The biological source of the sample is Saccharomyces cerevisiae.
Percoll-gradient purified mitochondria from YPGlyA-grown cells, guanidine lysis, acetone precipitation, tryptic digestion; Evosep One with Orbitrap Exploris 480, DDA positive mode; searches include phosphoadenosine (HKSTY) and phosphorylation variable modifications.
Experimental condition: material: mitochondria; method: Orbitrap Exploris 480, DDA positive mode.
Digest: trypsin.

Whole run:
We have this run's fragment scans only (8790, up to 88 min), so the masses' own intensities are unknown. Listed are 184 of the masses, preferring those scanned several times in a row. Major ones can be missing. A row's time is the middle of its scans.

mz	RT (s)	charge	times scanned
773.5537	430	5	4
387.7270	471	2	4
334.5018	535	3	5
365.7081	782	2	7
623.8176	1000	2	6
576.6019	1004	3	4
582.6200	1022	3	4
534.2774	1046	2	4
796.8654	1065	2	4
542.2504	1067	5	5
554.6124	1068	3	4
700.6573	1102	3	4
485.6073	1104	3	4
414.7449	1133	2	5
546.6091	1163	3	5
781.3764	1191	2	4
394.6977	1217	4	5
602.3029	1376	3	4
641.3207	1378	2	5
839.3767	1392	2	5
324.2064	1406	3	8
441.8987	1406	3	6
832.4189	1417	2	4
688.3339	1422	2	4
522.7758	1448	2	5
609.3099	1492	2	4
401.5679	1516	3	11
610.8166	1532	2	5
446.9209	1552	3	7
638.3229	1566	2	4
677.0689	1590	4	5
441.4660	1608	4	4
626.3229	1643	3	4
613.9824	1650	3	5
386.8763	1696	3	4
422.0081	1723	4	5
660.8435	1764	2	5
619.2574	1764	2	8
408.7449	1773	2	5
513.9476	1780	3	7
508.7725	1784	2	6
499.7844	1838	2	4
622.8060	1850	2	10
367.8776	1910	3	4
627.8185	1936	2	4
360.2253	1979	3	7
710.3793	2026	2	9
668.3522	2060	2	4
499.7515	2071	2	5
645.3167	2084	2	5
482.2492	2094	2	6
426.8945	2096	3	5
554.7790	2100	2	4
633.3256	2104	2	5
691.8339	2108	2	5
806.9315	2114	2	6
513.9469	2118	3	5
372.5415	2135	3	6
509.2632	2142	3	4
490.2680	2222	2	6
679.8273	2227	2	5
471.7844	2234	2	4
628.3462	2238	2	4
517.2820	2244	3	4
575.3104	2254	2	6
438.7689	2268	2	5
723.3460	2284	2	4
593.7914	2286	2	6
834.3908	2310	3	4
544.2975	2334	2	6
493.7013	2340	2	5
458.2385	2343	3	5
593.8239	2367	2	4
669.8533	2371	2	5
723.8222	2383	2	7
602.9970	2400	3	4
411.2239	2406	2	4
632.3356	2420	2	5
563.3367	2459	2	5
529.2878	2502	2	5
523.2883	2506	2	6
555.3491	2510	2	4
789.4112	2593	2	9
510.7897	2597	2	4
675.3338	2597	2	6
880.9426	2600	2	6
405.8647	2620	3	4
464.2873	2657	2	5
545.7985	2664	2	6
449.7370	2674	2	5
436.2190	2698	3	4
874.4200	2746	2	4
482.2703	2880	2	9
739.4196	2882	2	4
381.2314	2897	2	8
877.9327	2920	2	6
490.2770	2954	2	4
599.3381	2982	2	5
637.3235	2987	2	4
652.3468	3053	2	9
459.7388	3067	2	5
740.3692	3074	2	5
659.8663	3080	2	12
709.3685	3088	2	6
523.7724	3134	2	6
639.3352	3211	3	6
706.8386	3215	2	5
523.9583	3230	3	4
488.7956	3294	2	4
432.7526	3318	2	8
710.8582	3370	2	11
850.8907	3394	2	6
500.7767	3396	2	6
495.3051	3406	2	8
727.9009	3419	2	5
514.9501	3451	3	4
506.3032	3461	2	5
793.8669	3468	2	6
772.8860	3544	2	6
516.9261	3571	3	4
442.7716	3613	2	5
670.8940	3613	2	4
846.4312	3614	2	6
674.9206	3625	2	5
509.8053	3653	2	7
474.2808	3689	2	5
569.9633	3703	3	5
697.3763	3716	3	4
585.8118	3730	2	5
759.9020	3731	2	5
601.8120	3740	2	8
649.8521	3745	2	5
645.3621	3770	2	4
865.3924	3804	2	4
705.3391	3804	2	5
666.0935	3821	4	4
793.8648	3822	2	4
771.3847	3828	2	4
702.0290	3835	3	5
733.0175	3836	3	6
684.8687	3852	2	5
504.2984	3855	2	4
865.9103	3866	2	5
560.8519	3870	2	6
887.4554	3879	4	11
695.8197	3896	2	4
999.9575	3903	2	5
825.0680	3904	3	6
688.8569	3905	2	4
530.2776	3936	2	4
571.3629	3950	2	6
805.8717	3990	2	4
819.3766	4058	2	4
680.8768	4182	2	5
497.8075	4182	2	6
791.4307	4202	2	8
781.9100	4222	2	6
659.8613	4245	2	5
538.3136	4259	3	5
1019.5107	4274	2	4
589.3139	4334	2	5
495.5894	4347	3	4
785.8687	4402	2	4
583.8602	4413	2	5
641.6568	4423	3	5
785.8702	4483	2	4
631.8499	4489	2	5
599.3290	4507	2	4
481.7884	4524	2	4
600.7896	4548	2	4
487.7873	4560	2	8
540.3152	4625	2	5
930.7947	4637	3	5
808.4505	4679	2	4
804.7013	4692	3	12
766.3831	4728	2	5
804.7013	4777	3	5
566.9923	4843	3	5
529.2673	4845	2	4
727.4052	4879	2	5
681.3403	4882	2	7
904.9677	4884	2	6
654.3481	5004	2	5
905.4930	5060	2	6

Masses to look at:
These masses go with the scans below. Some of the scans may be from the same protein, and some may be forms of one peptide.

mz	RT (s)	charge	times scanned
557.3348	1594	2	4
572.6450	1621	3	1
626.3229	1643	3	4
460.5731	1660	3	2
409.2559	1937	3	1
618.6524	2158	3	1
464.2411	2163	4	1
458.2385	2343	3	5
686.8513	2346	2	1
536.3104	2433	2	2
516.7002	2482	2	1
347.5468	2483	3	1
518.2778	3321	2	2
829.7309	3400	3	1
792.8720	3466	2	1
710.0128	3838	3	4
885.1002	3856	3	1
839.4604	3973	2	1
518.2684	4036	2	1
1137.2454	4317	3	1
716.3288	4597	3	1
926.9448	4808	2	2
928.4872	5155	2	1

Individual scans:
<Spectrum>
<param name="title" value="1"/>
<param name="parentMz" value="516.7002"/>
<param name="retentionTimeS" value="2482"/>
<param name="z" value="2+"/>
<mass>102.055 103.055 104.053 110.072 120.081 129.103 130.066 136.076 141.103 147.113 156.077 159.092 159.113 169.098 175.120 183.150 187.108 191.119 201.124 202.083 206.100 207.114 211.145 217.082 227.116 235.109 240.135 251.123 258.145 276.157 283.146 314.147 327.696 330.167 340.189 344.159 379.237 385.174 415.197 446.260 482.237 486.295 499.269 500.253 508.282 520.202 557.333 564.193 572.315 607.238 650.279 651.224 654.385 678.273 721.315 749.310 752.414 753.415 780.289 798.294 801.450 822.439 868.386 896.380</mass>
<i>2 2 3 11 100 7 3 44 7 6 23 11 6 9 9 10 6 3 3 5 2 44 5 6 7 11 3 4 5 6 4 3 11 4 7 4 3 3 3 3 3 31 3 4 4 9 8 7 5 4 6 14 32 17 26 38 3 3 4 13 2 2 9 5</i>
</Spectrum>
Proposed peptides:
- AYFSC(mmts)TSAH, probability 99%
Protein: Succinate dehydrogenase [ubiquinone] flavoprotein subunit, mitochondrial (SDH1, Q00711) (or a close relative)
Peak labels:
156.077	y1
227.116	y2
314.147	y3
415.197	y4
564.193	y5
651.224	y6
798.294	y7
235.109	b2
780.289	y7-H2O
207.114	a2
110.072	immonium H
120.081	immonium F
136.076	immonium Y

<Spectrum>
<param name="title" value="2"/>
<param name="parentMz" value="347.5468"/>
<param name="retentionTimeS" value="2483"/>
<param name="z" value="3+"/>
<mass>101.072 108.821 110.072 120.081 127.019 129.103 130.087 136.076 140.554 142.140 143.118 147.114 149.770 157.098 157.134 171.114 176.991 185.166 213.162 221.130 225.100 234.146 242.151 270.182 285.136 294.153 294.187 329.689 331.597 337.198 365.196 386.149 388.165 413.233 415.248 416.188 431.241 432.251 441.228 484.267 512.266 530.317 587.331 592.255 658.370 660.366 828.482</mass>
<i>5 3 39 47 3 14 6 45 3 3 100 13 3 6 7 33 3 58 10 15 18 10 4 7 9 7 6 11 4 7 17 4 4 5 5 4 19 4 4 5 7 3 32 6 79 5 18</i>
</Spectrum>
Proposed peptides:
- IVGLAGVHFK, probability 99%
Protein: Serine/threonine protein kinase KIN1 (KIN1, P13185) (or a close relative)
Peak labels:
147.114	y1
294.187	y2
431.241	y3
530.317	y4
587.331	y5
658.370	y6
329.689	y6^2+
828.482	y8
213.162	b2
270.182	b3
129.103	y1-H2O
130.087	y1-NH3
413.233	y3-H2O
185.166	a2
143.118	internal GL-CO
157.098	internal VG
171.114	internal GL
242.151	internal GLA
285.136	internal HF
365.196	internal AGVH
441.228	internal GVHF
110.072	immonium H
120.081	immonium F

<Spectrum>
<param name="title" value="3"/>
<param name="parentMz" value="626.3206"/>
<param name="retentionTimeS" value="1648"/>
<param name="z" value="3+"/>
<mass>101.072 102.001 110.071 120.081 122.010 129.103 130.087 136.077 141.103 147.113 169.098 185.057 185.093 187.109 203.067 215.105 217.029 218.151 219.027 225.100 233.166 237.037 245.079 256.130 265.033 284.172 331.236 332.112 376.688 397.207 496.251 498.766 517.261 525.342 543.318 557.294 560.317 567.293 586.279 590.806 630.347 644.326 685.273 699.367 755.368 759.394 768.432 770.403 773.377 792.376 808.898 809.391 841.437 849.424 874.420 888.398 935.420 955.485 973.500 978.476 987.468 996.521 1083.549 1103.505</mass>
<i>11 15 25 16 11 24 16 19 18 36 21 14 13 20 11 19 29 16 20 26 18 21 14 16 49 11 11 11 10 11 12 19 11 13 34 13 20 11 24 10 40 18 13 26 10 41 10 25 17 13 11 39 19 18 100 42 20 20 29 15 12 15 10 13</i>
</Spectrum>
Proposed peptides:
- SHTVAAQGGINAALGNMHK, probability 99%
Protein: Succinate dehydrogenase [ubiquinone] flavoprotein subunit, mitochondrial (SDH1, Q00711)
Peak labels:
147.113	y1
284.172	y2
586.279	y5
699.367	y6
770.403	y7
841.437	y8
955.485	y9
225.100	b2
496.251	b5
567.293	b6
376.688	b8^2+
809.391	b9
129.103	y1-H2O
130.087	y1-NH3
792.376	b9-NH3
101.072	immonium Q
110.071	immonium H

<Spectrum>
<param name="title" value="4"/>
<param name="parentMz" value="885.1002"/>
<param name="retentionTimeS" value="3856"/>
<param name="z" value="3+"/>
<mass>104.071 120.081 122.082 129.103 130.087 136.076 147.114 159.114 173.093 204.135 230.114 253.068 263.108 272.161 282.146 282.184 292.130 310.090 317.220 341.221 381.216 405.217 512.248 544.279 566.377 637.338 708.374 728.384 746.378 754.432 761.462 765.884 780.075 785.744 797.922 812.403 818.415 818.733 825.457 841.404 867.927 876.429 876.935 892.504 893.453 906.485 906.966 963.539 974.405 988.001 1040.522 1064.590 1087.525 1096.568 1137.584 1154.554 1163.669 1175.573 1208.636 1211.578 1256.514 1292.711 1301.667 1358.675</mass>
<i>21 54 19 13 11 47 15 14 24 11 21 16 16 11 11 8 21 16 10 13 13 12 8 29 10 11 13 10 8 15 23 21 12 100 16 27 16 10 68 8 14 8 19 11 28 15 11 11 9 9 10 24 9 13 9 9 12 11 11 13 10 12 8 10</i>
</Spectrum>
Proposed peptides:
- SGFIINTTSTSGIYGNFGQANYAAAK, probability 90%
Protein: Peroxisomal hydratase-dehydrogenase-epimerase (FOX2, Q02207)
Peak labels:
147.114	y1
637.338	y6
708.374	y7
893.453	y9
1040.522	y10
1154.554	y11
1211.578	y12
292.130	b3
405.217	b4
129.103	y1-H2O
130.087	y1-NH3
272.161	y3-NH3
876.429	y9-NH3
512.248	y10-NH3^2+
341.221	internal IIN
120.081	immonium F
136.076	immonium Y

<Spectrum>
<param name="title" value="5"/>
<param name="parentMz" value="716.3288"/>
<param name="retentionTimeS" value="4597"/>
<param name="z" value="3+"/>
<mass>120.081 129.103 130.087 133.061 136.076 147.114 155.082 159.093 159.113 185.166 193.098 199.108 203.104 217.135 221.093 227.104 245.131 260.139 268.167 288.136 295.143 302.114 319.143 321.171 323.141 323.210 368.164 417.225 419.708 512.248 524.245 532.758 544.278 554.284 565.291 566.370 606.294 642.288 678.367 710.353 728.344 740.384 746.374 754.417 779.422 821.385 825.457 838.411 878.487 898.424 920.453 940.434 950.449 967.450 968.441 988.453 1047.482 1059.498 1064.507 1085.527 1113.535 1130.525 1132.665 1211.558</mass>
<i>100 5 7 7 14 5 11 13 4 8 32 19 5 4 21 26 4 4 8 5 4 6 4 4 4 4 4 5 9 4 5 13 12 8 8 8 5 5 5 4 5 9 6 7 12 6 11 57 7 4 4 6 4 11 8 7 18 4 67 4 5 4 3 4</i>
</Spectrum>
Proposed peptides:
- VIPGLMAC(mmts)GEAAC(mmts)VSVHGANR, probability 90%
Protein: Succinate dehydrogenase [ubiquinone] flavoprotein subunit, mitochondrial (SDH1, Q00711) (or a close relative)
Peak labels:
417.225	y4
554.284	y5
740.384	y7
988.453	y9
1059.498	y10
1130.525	y11
185.166	a2

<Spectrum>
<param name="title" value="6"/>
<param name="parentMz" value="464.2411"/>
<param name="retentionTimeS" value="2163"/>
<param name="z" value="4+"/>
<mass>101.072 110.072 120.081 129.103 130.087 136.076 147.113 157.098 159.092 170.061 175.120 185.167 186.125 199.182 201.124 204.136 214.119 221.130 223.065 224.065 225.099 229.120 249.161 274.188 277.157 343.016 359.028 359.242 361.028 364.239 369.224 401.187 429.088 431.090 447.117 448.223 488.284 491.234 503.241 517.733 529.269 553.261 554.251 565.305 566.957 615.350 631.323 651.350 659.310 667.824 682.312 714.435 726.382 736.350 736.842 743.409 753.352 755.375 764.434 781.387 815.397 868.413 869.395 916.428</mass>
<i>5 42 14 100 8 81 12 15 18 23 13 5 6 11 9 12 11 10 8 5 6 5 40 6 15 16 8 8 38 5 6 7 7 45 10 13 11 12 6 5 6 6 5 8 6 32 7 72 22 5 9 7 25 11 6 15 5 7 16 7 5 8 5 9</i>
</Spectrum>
Proposed peptides:
- GVLLHESIHSVEDAYGK, probability 99%
Protein: tRNA (guanine(37)-N(1))-methyltransferase (TRM5, P38793)
Peak labels:
147.113	y1
204.136	y2
553.261	y5
682.312	y6
781.387	y7
868.413	y8
503.241	y9^2+
667.824	y12^2+
736.350	y13^2+
491.234	y13^3+
157.098	b2
651.350	b12^2+
130.087	y1-NH3
186.125	y2-H2O
659.310	y12-NH3^2+
129.103	a2
201.124	internal SI
225.099	internal HS
229.120	internal VE
364.239	internal LLH
110.072	immonium H
136.076	immonium Y

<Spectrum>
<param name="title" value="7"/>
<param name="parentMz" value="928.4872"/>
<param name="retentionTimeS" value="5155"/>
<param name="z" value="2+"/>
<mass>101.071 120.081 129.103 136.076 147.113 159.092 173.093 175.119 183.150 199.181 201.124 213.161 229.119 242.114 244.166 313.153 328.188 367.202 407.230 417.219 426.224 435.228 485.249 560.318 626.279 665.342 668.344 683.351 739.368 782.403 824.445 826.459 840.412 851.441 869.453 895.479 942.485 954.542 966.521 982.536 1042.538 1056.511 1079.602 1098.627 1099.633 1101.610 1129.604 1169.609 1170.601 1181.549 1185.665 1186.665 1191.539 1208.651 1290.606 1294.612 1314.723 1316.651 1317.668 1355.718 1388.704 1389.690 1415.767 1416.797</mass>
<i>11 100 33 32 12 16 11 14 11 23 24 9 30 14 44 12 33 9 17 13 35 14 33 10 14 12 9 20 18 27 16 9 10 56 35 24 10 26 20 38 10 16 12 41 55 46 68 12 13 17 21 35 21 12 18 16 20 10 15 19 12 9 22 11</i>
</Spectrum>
Proposed peptides:
- VSNSIFELAAGFFGQLR, probability 90%
Protein: Peroxisomal hydratase-dehydrogenase-epimerase (FOX2, Q02207)
Peak labels:
175.119	y1
824.445	y7
895.479	y8
966.521	y9
1079.602	y10
1208.651	y11
1355.718	y12
101.071	immonium Q
120.081	immonium F

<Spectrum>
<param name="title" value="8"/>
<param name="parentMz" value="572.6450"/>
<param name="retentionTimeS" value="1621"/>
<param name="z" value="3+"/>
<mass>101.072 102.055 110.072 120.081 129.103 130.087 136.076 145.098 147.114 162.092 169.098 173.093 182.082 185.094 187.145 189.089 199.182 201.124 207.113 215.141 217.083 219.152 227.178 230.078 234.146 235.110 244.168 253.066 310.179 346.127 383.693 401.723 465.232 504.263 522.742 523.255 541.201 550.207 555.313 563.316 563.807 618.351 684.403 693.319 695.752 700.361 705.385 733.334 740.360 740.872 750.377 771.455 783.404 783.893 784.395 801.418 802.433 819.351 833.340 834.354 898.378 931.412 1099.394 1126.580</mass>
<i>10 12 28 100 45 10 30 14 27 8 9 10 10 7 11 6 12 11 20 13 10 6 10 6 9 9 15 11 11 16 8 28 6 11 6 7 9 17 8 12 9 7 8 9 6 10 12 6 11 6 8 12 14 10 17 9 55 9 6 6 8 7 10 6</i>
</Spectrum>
Proposed peptides:
- KINTNETLPSSLSSPK, probability 90%
Protein: Serine/threonine-protein kinase YPK2/YKR2 (YPK2, P18961)
Peak labels:
147.114	y1
244.168	y2
618.351	y6
705.385	y7
802.433	y8
401.723	y8^2+
801.418	b7
129.103	y1-H2O
130.087	y1-NH3
783.404	b7-H2O
784.395	b7-NH3
102.055	immonium E

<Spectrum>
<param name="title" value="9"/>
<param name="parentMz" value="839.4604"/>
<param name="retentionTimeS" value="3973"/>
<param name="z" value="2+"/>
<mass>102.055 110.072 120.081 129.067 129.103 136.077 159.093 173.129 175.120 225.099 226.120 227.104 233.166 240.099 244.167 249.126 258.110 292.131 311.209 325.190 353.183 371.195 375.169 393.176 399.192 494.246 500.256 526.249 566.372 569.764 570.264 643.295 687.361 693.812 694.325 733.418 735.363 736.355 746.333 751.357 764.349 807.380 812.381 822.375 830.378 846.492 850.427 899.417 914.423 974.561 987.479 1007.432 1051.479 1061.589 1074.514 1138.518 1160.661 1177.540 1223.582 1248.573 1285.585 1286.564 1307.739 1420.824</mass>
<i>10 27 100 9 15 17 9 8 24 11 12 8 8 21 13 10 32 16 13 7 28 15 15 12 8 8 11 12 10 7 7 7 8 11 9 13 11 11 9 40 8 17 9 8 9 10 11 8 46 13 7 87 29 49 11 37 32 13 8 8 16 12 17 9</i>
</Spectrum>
Proposed peptides:
- EQLFVSQLTSITSPK, probability 99%
Protein: Small ribosomal subunit protein mS47 (EHD3, P28817)
Peak labels:
244.167	y2
733.418	y7
846.492	y8
974.561	y9
1061.589	y10
1160.661	y11
1307.739	y12
1420.824	y13
258.110	b2
371.195	b3
129.103	y1-H2O
240.099	b2-H2O
353.183	b3-H2O
500.256	b4-H2O
102.055	a1
120.081	immonium F

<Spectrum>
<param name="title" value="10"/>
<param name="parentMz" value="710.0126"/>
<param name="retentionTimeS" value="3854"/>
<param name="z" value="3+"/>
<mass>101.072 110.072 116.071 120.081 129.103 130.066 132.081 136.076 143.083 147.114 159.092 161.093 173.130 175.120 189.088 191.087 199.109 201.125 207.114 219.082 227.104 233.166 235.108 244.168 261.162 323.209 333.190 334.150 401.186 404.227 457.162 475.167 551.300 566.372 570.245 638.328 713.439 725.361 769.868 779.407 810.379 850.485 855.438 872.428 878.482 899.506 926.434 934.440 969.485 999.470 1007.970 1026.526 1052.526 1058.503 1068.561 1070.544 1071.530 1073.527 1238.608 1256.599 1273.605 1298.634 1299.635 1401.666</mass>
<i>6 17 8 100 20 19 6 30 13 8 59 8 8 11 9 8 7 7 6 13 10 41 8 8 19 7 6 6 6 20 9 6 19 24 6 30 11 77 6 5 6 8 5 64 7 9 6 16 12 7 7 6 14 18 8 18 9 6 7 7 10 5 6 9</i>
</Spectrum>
Proposed peptides:
- IFTVEHQNTWFSSFATGR, probability 99%
Protein: UPF0674 endoplasmic reticulum membrane protein YNR021W (YNR021W, P53723)
Peak labels:
175.120	y1
333.190	y3
404.227	y4
551.300	y5
638.328	y6
725.361	y7
872.428	y8
1058.503	y9
1273.605	y11
1401.666	y12
769.868	y13^2+
934.440	y16^2+
1007.970	y17^2+
261.162	b2
855.438	b7
969.485	b8
1070.544	b9
1256.599	b10
999.470	y17-NH3^2+
1052.526	b9-H2O
1238.608	b10-H2O
233.166	a2
173.130	internal TV-CO
201.125	internal TV
207.114	internal FS-CO
235.108	internal FS
101.072	immonium Q
110.072	immonium H
120.081	immonium F
159.092	immonium W

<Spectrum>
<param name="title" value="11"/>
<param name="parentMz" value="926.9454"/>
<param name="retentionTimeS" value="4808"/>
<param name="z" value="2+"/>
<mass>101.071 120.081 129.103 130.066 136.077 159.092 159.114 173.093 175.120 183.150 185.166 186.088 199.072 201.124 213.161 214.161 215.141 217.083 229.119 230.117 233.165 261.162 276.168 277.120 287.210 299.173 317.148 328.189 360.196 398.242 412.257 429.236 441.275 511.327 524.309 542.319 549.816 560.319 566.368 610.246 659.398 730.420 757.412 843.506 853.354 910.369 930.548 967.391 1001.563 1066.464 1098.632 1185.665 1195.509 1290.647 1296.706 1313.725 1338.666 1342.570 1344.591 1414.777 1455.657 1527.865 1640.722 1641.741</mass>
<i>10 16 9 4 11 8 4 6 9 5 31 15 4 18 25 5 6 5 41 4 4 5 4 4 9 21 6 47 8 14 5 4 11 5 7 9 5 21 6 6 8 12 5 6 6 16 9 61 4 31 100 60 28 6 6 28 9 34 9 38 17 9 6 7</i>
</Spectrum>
Proposed peptides:
- VIGQLFEVGGGWC(mmts)GQTR, probability 99%
Protein: Peroxisomal hydratase-dehydrogenase-epimerase (FOX2, Q02207)
Peak labels:
175.120	y1
276.168	y2
610.246	y5
853.354	y7
910.369	y8
967.391	y9
1066.464	y10
1195.509	y11
1342.570	y12
1455.657	y13
1640.722	y15
213.161	b2
398.242	b4
511.327	b5
185.166	a2
299.173	internal IGQ
412.257	internal IGQL
101.071	immonium Q
120.081	immonium F
159.092	immonium W

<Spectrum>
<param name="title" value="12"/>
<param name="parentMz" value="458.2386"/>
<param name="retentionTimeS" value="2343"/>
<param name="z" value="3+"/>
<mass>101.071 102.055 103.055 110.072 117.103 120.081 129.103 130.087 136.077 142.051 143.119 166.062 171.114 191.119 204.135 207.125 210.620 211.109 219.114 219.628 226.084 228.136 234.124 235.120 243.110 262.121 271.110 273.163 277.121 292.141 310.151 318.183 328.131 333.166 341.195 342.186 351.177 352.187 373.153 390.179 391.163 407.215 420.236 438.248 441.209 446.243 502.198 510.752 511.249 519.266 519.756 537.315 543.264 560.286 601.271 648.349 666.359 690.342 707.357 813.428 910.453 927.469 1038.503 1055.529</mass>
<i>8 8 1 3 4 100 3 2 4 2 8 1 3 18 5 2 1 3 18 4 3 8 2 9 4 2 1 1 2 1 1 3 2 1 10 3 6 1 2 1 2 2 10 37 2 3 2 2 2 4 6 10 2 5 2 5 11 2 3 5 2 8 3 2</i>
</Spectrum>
Proposed peptides:
- FAVQNFEVPHGK, probability 99%
Protein: Peroxisomal hydratase-dehydrogenase-epimerase (FOX2, Q02207)
Peak labels:
204.135	y2
341.195	y3
438.248	y4
219.628	y4^2+
537.315	y5
666.359	y6
813.428	y7
407.215	y7^2+
927.469	y8
1055.529	y9
219.114	b2
318.183	b3
446.243	b4
560.286	b5
707.357	b6
129.103	y1-H2O
130.087	y1-NH3
420.236	y4-H2O
648.349	y6-H2O
910.453	y8-NH3
1038.503	y9-NH3
519.266	y9-H2O^2+
519.756	y9-NH3^2+
543.264	b5-NH3
191.119	a2
143.119	internal AV-CO
171.114	internal AV
207.125	internal PH-CO
228.136	internal VQ
234.124	internal NF-CO
235.120	internal PH
243.110	internal QN
262.121	internal NF
277.121	internal FE
292.141	internal PHG
373.153	internal NFE-H2O
390.179	internal QNF
391.163	internal NFE
101.071	immonium Q
102.055	immonium E
110.072	immonium H
120.081	immonium F

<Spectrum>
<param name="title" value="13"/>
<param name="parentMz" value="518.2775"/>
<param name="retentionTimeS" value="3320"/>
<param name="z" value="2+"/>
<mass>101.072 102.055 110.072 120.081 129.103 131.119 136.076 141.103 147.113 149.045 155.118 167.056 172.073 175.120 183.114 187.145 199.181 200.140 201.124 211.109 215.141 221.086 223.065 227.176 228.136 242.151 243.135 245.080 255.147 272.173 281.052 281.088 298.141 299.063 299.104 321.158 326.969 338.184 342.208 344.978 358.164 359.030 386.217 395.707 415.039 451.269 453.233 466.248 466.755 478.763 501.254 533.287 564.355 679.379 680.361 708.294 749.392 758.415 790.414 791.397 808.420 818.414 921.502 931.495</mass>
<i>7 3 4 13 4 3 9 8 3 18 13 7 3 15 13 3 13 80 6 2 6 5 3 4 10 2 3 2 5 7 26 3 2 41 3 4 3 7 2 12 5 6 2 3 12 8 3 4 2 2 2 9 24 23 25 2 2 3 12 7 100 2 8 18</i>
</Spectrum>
Proposed peptides:
- NIEDLLYR, probability 99%
Protein: Protein transport protein SEC22 (SEC22, P22214)
Peak labels:
175.120	y1
338.184	y2
451.269	y3
564.355	y4
679.379	y5
808.420	y6
921.502	y7
228.136	b2
321.158	y2-NH3
790.414	y6-H2O
791.397	y6-NH3
395.707	y6-H2O^2+
211.109	b2-NH3
680.361	b6-H2O
200.140	a2
199.181	internal LL-CO
215.141	internal IE-CO
227.176	internal LL
243.135	internal IE
245.080	internal ED
358.164	internal IED
102.055	immonium E
136.076	immonium Y

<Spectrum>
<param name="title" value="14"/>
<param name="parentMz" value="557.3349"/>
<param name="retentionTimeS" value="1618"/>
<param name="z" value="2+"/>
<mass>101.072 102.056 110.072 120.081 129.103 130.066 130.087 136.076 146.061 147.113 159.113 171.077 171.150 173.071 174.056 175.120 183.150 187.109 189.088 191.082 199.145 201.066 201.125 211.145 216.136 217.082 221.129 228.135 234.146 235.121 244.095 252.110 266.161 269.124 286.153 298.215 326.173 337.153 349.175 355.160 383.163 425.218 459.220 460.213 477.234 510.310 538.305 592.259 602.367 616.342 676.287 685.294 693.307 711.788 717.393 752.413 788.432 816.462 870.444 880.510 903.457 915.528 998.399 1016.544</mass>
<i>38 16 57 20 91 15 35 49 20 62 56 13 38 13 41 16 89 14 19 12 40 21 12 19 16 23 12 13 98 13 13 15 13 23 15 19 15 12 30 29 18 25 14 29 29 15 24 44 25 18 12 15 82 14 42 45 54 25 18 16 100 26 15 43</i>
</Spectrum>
Proposed peptides:
- VVVVTGAGGGLGK, probability 90%
Protein: Peroxisomal hydratase-dehydrogenase-epimerase (FOX2, Q02207)
Peak labels:
147.113	y1
616.342	y8
717.393	y9
816.462	y10
915.528	y11
199.145	b2
298.215	b3
129.103	y1-H2O
130.087	y1-NH3
187.109	y2-NH3
171.150	a2

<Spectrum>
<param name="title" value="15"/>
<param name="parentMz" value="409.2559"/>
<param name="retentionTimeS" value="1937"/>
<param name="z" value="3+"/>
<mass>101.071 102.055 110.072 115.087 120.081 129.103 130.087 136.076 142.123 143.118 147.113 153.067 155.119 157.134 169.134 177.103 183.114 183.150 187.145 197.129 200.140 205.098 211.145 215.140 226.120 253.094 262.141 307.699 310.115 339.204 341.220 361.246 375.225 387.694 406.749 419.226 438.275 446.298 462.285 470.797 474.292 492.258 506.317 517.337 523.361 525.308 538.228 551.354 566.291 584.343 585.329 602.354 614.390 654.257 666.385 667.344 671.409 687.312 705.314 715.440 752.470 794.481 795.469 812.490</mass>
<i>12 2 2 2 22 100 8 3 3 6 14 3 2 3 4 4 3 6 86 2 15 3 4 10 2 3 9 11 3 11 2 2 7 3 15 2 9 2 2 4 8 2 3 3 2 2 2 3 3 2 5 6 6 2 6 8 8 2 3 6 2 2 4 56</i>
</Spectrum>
Proposed peptides:
- TLAKPLQVLDK, probability 99%
Protein: Peroxisomal hydratase-dehydrogenase-epimerase (FOX2, Q02207)
Peak labels:
147.113	y1
262.141	y2
375.225	y3
474.292	y4
602.354	y5
715.440	y6
812.490	y7
406.749	y7^2+
470.797	y8^2+
506.317	y9^2+
215.140	b2
752.470	b7
129.103	y1-H2O
130.087	y1-NH3
584.343	y5-H2O
585.329	y5-NH3
794.481	y7-H2O
795.469	y7-NH3
462.285	y8-NH3^2+
197.129	b2-H2O
187.145	a2
183.150	internal PL-CO
200.140	internal AK
211.145	internal PL
339.204	internal PLQ
341.220	internal LQV
438.275	internal PLQV
551.354	internal PLQVL
666.385	internal PLQVLD
101.071	immonium Q

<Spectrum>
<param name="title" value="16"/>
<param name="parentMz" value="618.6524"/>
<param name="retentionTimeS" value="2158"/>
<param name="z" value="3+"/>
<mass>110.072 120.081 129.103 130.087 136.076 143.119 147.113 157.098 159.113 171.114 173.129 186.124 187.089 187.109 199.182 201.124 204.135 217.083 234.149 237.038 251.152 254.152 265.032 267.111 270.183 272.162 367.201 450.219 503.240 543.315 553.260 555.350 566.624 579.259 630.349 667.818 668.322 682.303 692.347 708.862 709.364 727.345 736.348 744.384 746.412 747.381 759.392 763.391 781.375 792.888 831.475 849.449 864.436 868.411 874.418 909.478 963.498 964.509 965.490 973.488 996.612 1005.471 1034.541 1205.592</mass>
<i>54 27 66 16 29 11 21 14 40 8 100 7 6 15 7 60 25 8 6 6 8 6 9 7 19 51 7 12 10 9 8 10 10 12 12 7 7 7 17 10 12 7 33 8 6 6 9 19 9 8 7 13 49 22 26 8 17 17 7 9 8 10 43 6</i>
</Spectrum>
The same neutral mass as scan 6, in a different charge state and at about the same time. The peaks in common include scan 6's y2, y5, y6, y7, y8, y9^2+, y12^2+ and y13^2+.
Proposed peptides:
- GVLLHESIHSVEDAYGK, probability 99%
Protein: tRNA (guanine(37)-N(1))-methyltransferase (TRM5, P38793)
Peak labels:
147.113	y1
204.135	y2
367.201	y3
553.260	y5
682.303	y6
781.375	y7
868.411	y8
1005.471	y9
503.240	y9^2+
1205.592	y11
667.818	y12^2+
736.348	y13^2+
792.888	y14^2+
566.624	y15^3+
157.098	b2
270.183	b3
708.862	b13^2+
744.384	b14^2+
130.087	y1-NH3
186.124	y2-H2O
187.109	y2-NH3
727.345	y13-H2O^2+
831.475	b8-H2O
129.103	a2
110.072	immonium H
136.076	immonium Y
668.322	y12^2+ isotope
709.364	b13^2+ isotope

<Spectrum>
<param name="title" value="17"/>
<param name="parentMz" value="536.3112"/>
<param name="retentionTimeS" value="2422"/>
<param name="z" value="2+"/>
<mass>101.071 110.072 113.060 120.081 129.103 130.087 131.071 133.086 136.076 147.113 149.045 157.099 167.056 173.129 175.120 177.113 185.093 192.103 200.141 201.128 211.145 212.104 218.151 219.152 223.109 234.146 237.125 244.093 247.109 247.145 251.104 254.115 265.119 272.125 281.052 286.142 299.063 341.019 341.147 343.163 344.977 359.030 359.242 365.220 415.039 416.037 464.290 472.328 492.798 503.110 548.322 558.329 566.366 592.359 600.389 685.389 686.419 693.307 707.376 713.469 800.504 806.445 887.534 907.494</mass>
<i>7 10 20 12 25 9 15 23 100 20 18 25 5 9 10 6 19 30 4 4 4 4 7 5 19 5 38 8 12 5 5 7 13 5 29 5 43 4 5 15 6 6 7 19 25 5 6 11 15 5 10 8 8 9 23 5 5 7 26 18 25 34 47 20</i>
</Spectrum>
Proposed peptides:
- SPSSLQIALR, probability 99%
Protein: Small ribosomal subunit protein mS47 (EHD3, P28817)
Peak labels:
175.120	y1
359.242	y3
472.328	y4
600.389	y5
713.469	y6
800.504	y7
887.534	y8
492.798	y9^2+
185.093	b2
272.125	b3
254.115	b3-H2O
341.147	b4-H2O
157.099	a2
101.071	immonium Q

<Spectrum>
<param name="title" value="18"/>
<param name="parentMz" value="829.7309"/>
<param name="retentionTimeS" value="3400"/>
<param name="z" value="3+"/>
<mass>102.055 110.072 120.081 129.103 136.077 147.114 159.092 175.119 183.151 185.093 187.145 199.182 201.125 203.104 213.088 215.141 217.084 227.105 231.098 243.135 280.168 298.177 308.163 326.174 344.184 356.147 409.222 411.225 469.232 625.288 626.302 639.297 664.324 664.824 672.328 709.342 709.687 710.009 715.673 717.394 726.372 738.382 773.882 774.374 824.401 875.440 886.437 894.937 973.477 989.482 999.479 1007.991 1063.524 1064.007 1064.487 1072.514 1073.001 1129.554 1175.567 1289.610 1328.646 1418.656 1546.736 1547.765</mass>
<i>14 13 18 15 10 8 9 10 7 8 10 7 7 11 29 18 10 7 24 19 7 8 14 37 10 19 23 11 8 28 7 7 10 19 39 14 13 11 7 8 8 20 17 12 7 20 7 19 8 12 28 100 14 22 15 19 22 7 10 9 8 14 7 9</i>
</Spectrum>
Proposed peptides:
- ETIEPEEIKENWNHITDFSR, probability 99%
Protein: Peroxisomal hydratase-dehydrogenase-epimerase (FOX2, Q02207)
Peak labels:
175.119	y1
409.222	y3
625.288	y5
738.382	y6
875.440	y7
989.482	y8
1175.567	y9
1289.610	y10
1418.656	y11
1546.736	y12
773.882	y12^2+
894.937	y14^2+
1007.991	y16^2+
1072.514	y17^2+
231.098	b2
344.184	b3
886.437	y14-NH3^2+
999.479	y16-NH3^2+
1064.007	y17-NH3^2+
213.088	b2-H2O
326.174	b3-H2O
973.477	b16-H2O^2+
102.055	a1
203.104	a2
187.145	internal TI-CO
215.141	internal TI
217.084	internal TD
227.105	internal EP
243.135	internal IE
356.147	internal EPE
469.232	internal IEPE
726.372	internal PEEIKE
110.072	immonium H
120.081	immonium F
159.092	immonium W

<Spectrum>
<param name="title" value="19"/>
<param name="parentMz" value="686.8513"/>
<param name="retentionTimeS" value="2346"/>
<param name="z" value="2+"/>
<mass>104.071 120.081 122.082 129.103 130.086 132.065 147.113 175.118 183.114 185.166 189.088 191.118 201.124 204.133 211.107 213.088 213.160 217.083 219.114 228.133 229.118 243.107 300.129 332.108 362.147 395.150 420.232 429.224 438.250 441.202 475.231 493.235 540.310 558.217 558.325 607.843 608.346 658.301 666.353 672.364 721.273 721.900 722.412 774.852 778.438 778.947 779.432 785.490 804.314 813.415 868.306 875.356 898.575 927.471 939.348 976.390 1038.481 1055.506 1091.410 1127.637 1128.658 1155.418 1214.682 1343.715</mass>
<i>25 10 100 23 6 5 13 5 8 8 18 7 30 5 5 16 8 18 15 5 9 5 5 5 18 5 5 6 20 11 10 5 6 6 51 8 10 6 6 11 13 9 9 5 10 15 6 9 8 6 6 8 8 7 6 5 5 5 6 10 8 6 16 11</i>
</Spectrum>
The same neutral mass as scan 12, at another charge and at about the same time. The peaks in common include that scan's b2, y2, y4, y6, y7 and y8.
Proposed peptides:
- FAVQNFEVPHGK, probability 90%
Protein: Peroxisomal hydratase-dehydrogenase-epimerase (FOX2, Q02207)
Peak labels:
147.113	y1
204.133	y2
438.250	y4
666.353	y6
813.415	y7
927.471	y8
219.114	b2
129.103	y1-H2O
130.086	y1-NH3
1038.481	y9-NH3
191.118	a2
120.081	immonium F

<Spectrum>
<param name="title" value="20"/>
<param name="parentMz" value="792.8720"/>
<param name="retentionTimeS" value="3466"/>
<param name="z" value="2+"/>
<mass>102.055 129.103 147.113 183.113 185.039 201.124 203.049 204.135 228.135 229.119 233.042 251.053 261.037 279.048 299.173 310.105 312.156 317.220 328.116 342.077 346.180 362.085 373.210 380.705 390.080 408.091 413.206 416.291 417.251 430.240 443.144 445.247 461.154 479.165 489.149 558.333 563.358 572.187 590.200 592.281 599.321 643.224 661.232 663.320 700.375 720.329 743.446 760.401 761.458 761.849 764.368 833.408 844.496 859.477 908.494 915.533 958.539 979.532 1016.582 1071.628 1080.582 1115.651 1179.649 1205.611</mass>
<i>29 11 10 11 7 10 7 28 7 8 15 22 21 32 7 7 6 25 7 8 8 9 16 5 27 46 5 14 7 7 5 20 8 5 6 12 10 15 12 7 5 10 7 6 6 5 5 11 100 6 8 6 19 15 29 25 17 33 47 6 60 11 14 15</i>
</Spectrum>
Proposed peptides:
- LNALNAEMSESMFK, probability 60%
Protein: Small ribosomal subunit protein mS47 (EHD3, P28817), if the peptide is right
Peak labels:
147.113	y1
228.135	b2
299.173	b3
129.103	y1-H2O
102.055	immonium E
Likely also present: EC(mmts)EVTAM(ox)PTFVLGK, charge 2, m/z 793.87; its peaks: y2 204.135, b2 279.048, y3 317.220, b3 408.091, y5 563.358, y7 761.458, y8 908.494, y9 979.532, y10 1080.582, y11 1179.649

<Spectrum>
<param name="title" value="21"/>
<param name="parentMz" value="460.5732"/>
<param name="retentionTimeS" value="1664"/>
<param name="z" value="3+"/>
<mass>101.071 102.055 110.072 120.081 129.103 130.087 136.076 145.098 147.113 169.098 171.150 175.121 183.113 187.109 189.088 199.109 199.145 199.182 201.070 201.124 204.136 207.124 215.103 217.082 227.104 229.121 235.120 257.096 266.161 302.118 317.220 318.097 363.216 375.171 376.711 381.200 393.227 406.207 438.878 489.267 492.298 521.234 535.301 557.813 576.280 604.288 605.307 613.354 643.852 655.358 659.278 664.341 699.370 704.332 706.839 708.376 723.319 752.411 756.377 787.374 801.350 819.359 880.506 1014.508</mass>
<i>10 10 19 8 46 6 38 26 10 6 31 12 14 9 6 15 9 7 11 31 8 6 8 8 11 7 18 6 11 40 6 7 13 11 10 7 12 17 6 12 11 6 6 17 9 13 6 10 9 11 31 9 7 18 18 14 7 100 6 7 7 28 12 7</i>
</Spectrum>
Proposed peptides:
- KILEEYDGDIGK, probability 90%
Protein: Glucose-signaling factor 2 (GSF2, Q04697)
Peak labels:
147.113	y1
204.136	y2
317.220	y3
489.267	y5
604.288	y6
613.354	b5
129.103	y1-H2O
130.087	y1-NH3
187.109	y2-NH3
375.171	y7-H2O^2+
102.055	immonium E
136.076	immonium Y

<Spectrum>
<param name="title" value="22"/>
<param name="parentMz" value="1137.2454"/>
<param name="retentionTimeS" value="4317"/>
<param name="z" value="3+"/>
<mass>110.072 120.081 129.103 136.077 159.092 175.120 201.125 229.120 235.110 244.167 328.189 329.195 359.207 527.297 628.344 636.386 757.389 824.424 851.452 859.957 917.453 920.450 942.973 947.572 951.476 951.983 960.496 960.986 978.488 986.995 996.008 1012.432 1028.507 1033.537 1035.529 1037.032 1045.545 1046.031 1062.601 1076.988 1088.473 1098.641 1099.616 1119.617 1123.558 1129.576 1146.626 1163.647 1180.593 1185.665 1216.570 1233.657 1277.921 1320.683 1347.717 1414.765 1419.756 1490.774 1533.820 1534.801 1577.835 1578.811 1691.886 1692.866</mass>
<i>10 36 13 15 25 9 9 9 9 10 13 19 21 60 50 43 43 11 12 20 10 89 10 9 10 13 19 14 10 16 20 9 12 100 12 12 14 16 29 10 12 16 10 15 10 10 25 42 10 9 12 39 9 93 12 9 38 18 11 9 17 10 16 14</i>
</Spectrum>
Proposed peptides: none found

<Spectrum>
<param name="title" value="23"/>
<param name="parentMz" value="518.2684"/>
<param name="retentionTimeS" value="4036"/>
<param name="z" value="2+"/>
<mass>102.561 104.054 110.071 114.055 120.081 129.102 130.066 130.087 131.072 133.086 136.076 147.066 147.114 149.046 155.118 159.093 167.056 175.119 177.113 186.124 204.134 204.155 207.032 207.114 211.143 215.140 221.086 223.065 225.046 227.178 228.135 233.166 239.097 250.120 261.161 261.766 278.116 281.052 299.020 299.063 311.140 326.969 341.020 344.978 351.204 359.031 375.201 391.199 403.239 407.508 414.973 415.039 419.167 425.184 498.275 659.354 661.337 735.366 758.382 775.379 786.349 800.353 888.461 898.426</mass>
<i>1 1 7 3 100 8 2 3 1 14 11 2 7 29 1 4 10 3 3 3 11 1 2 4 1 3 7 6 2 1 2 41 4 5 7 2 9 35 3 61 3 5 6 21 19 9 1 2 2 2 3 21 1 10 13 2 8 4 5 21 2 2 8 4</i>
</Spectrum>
Proposed peptides:
- FLNYFFGK, probability 99%
Protein: Dynamin-related protein DNM1 (DNM1, P54861)
Peak labels:
147.114	y1
204.134	y2
351.204	y3
498.275	y4
661.337	y5
775.379	y6
888.461	y7
261.161	b2
375.201	b3
129.102	y1-H2O
130.087	y1-NH3
186.124	y2-H2O
233.166	a2
228.135	internal LN
250.120	internal NY-CO
278.116	internal NY
311.140	internal YF
391.199	internal LNY
425.184	internal NYF
120.081	immonium F
136.076	immonium Y

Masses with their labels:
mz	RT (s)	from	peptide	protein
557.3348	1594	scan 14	VVVVTGAGGGLGK	FOX2
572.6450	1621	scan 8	KINTNETLPSSLSSPK	YPK2
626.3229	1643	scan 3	SHTVAAQGGINAALGNMHK	SDH1
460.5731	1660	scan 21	KILEEYDGDIGK	GSF2
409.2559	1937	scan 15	TLAKPLQVLDK	FOX2
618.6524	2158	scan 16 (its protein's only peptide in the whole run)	GVLLHESIHSVEDAYGK	TRM5 (rests on one peptide)
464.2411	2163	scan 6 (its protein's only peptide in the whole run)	GVLLHESIHSVEDAYGK	TRM5 (rests on one peptide)
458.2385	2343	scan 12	FAVQNFEVPHGK	FOX2
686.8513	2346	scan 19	FAVQNFEVPHGK	FOX2
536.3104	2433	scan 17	SPSSLQIALR	EHD3
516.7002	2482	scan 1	AYFSC(mmts)TSAH	SDH1 (or a close relative)
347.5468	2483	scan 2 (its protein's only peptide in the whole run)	IVGLAGVHFK	KIN1 (or a close relative) (rests on one peptide)
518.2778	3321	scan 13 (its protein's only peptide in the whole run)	NIEDLLYR	SEC22 (rests on one peptide)
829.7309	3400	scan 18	ETIEPEEIKENWNHITDFSR	FOX2
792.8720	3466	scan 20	LNALNAEMSESMFK (uncertain)	EHD3, if the peptide is right
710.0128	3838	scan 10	IFTVEHQNTWFSSFATGR	YNR021W
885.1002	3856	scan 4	SGFIINTTSTSGIYGNFGQANYAAAK	FOX2
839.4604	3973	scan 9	EQLFVSQLTSITSPK	EHD3
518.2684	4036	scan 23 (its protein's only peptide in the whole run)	FLNYFFGK	DNM1 (rests on one peptide)
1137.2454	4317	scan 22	no label	-
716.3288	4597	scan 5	VIPGLMAC(mmts)GEAAC(mmts)VSVHGANR	SDH1 (or a close relative)
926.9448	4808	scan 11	VIGQLFEVGGGWC(mmts)GQTR	FOX2
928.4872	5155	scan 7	VSNSIFELAAGFFGQLR	FOX2

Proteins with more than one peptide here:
- Scans 1, 3 and 5: 3 peptides of Succinate dehydrogenase [ubiquinone] flavoprotein subunit, mitochondrial (SDH1, Q00711). These scans cover residues 89-107, 253-261 and 424-444 of its 640 residues. 2 of the peptides could also come from a close relative.
- Scans 4, 7, 11, 12, 14, 15, 18 and 19: 7 peptides of Peroxisomal hydratase-dehydrogenase-epimerase (FOX2, Q02207). These scans cover residues 233-249, 324-336, 448-473, 544-560, 572-591, 709-719 and 769-780 of its 900 residues.
- Scans 9 and 17: 2 peptides of Small ribosomal subunit protein mS47 (EHD3, P28817). These scans cover residues 328-337 and 393-407 of its 500 residues. Scan 20 may belong here too.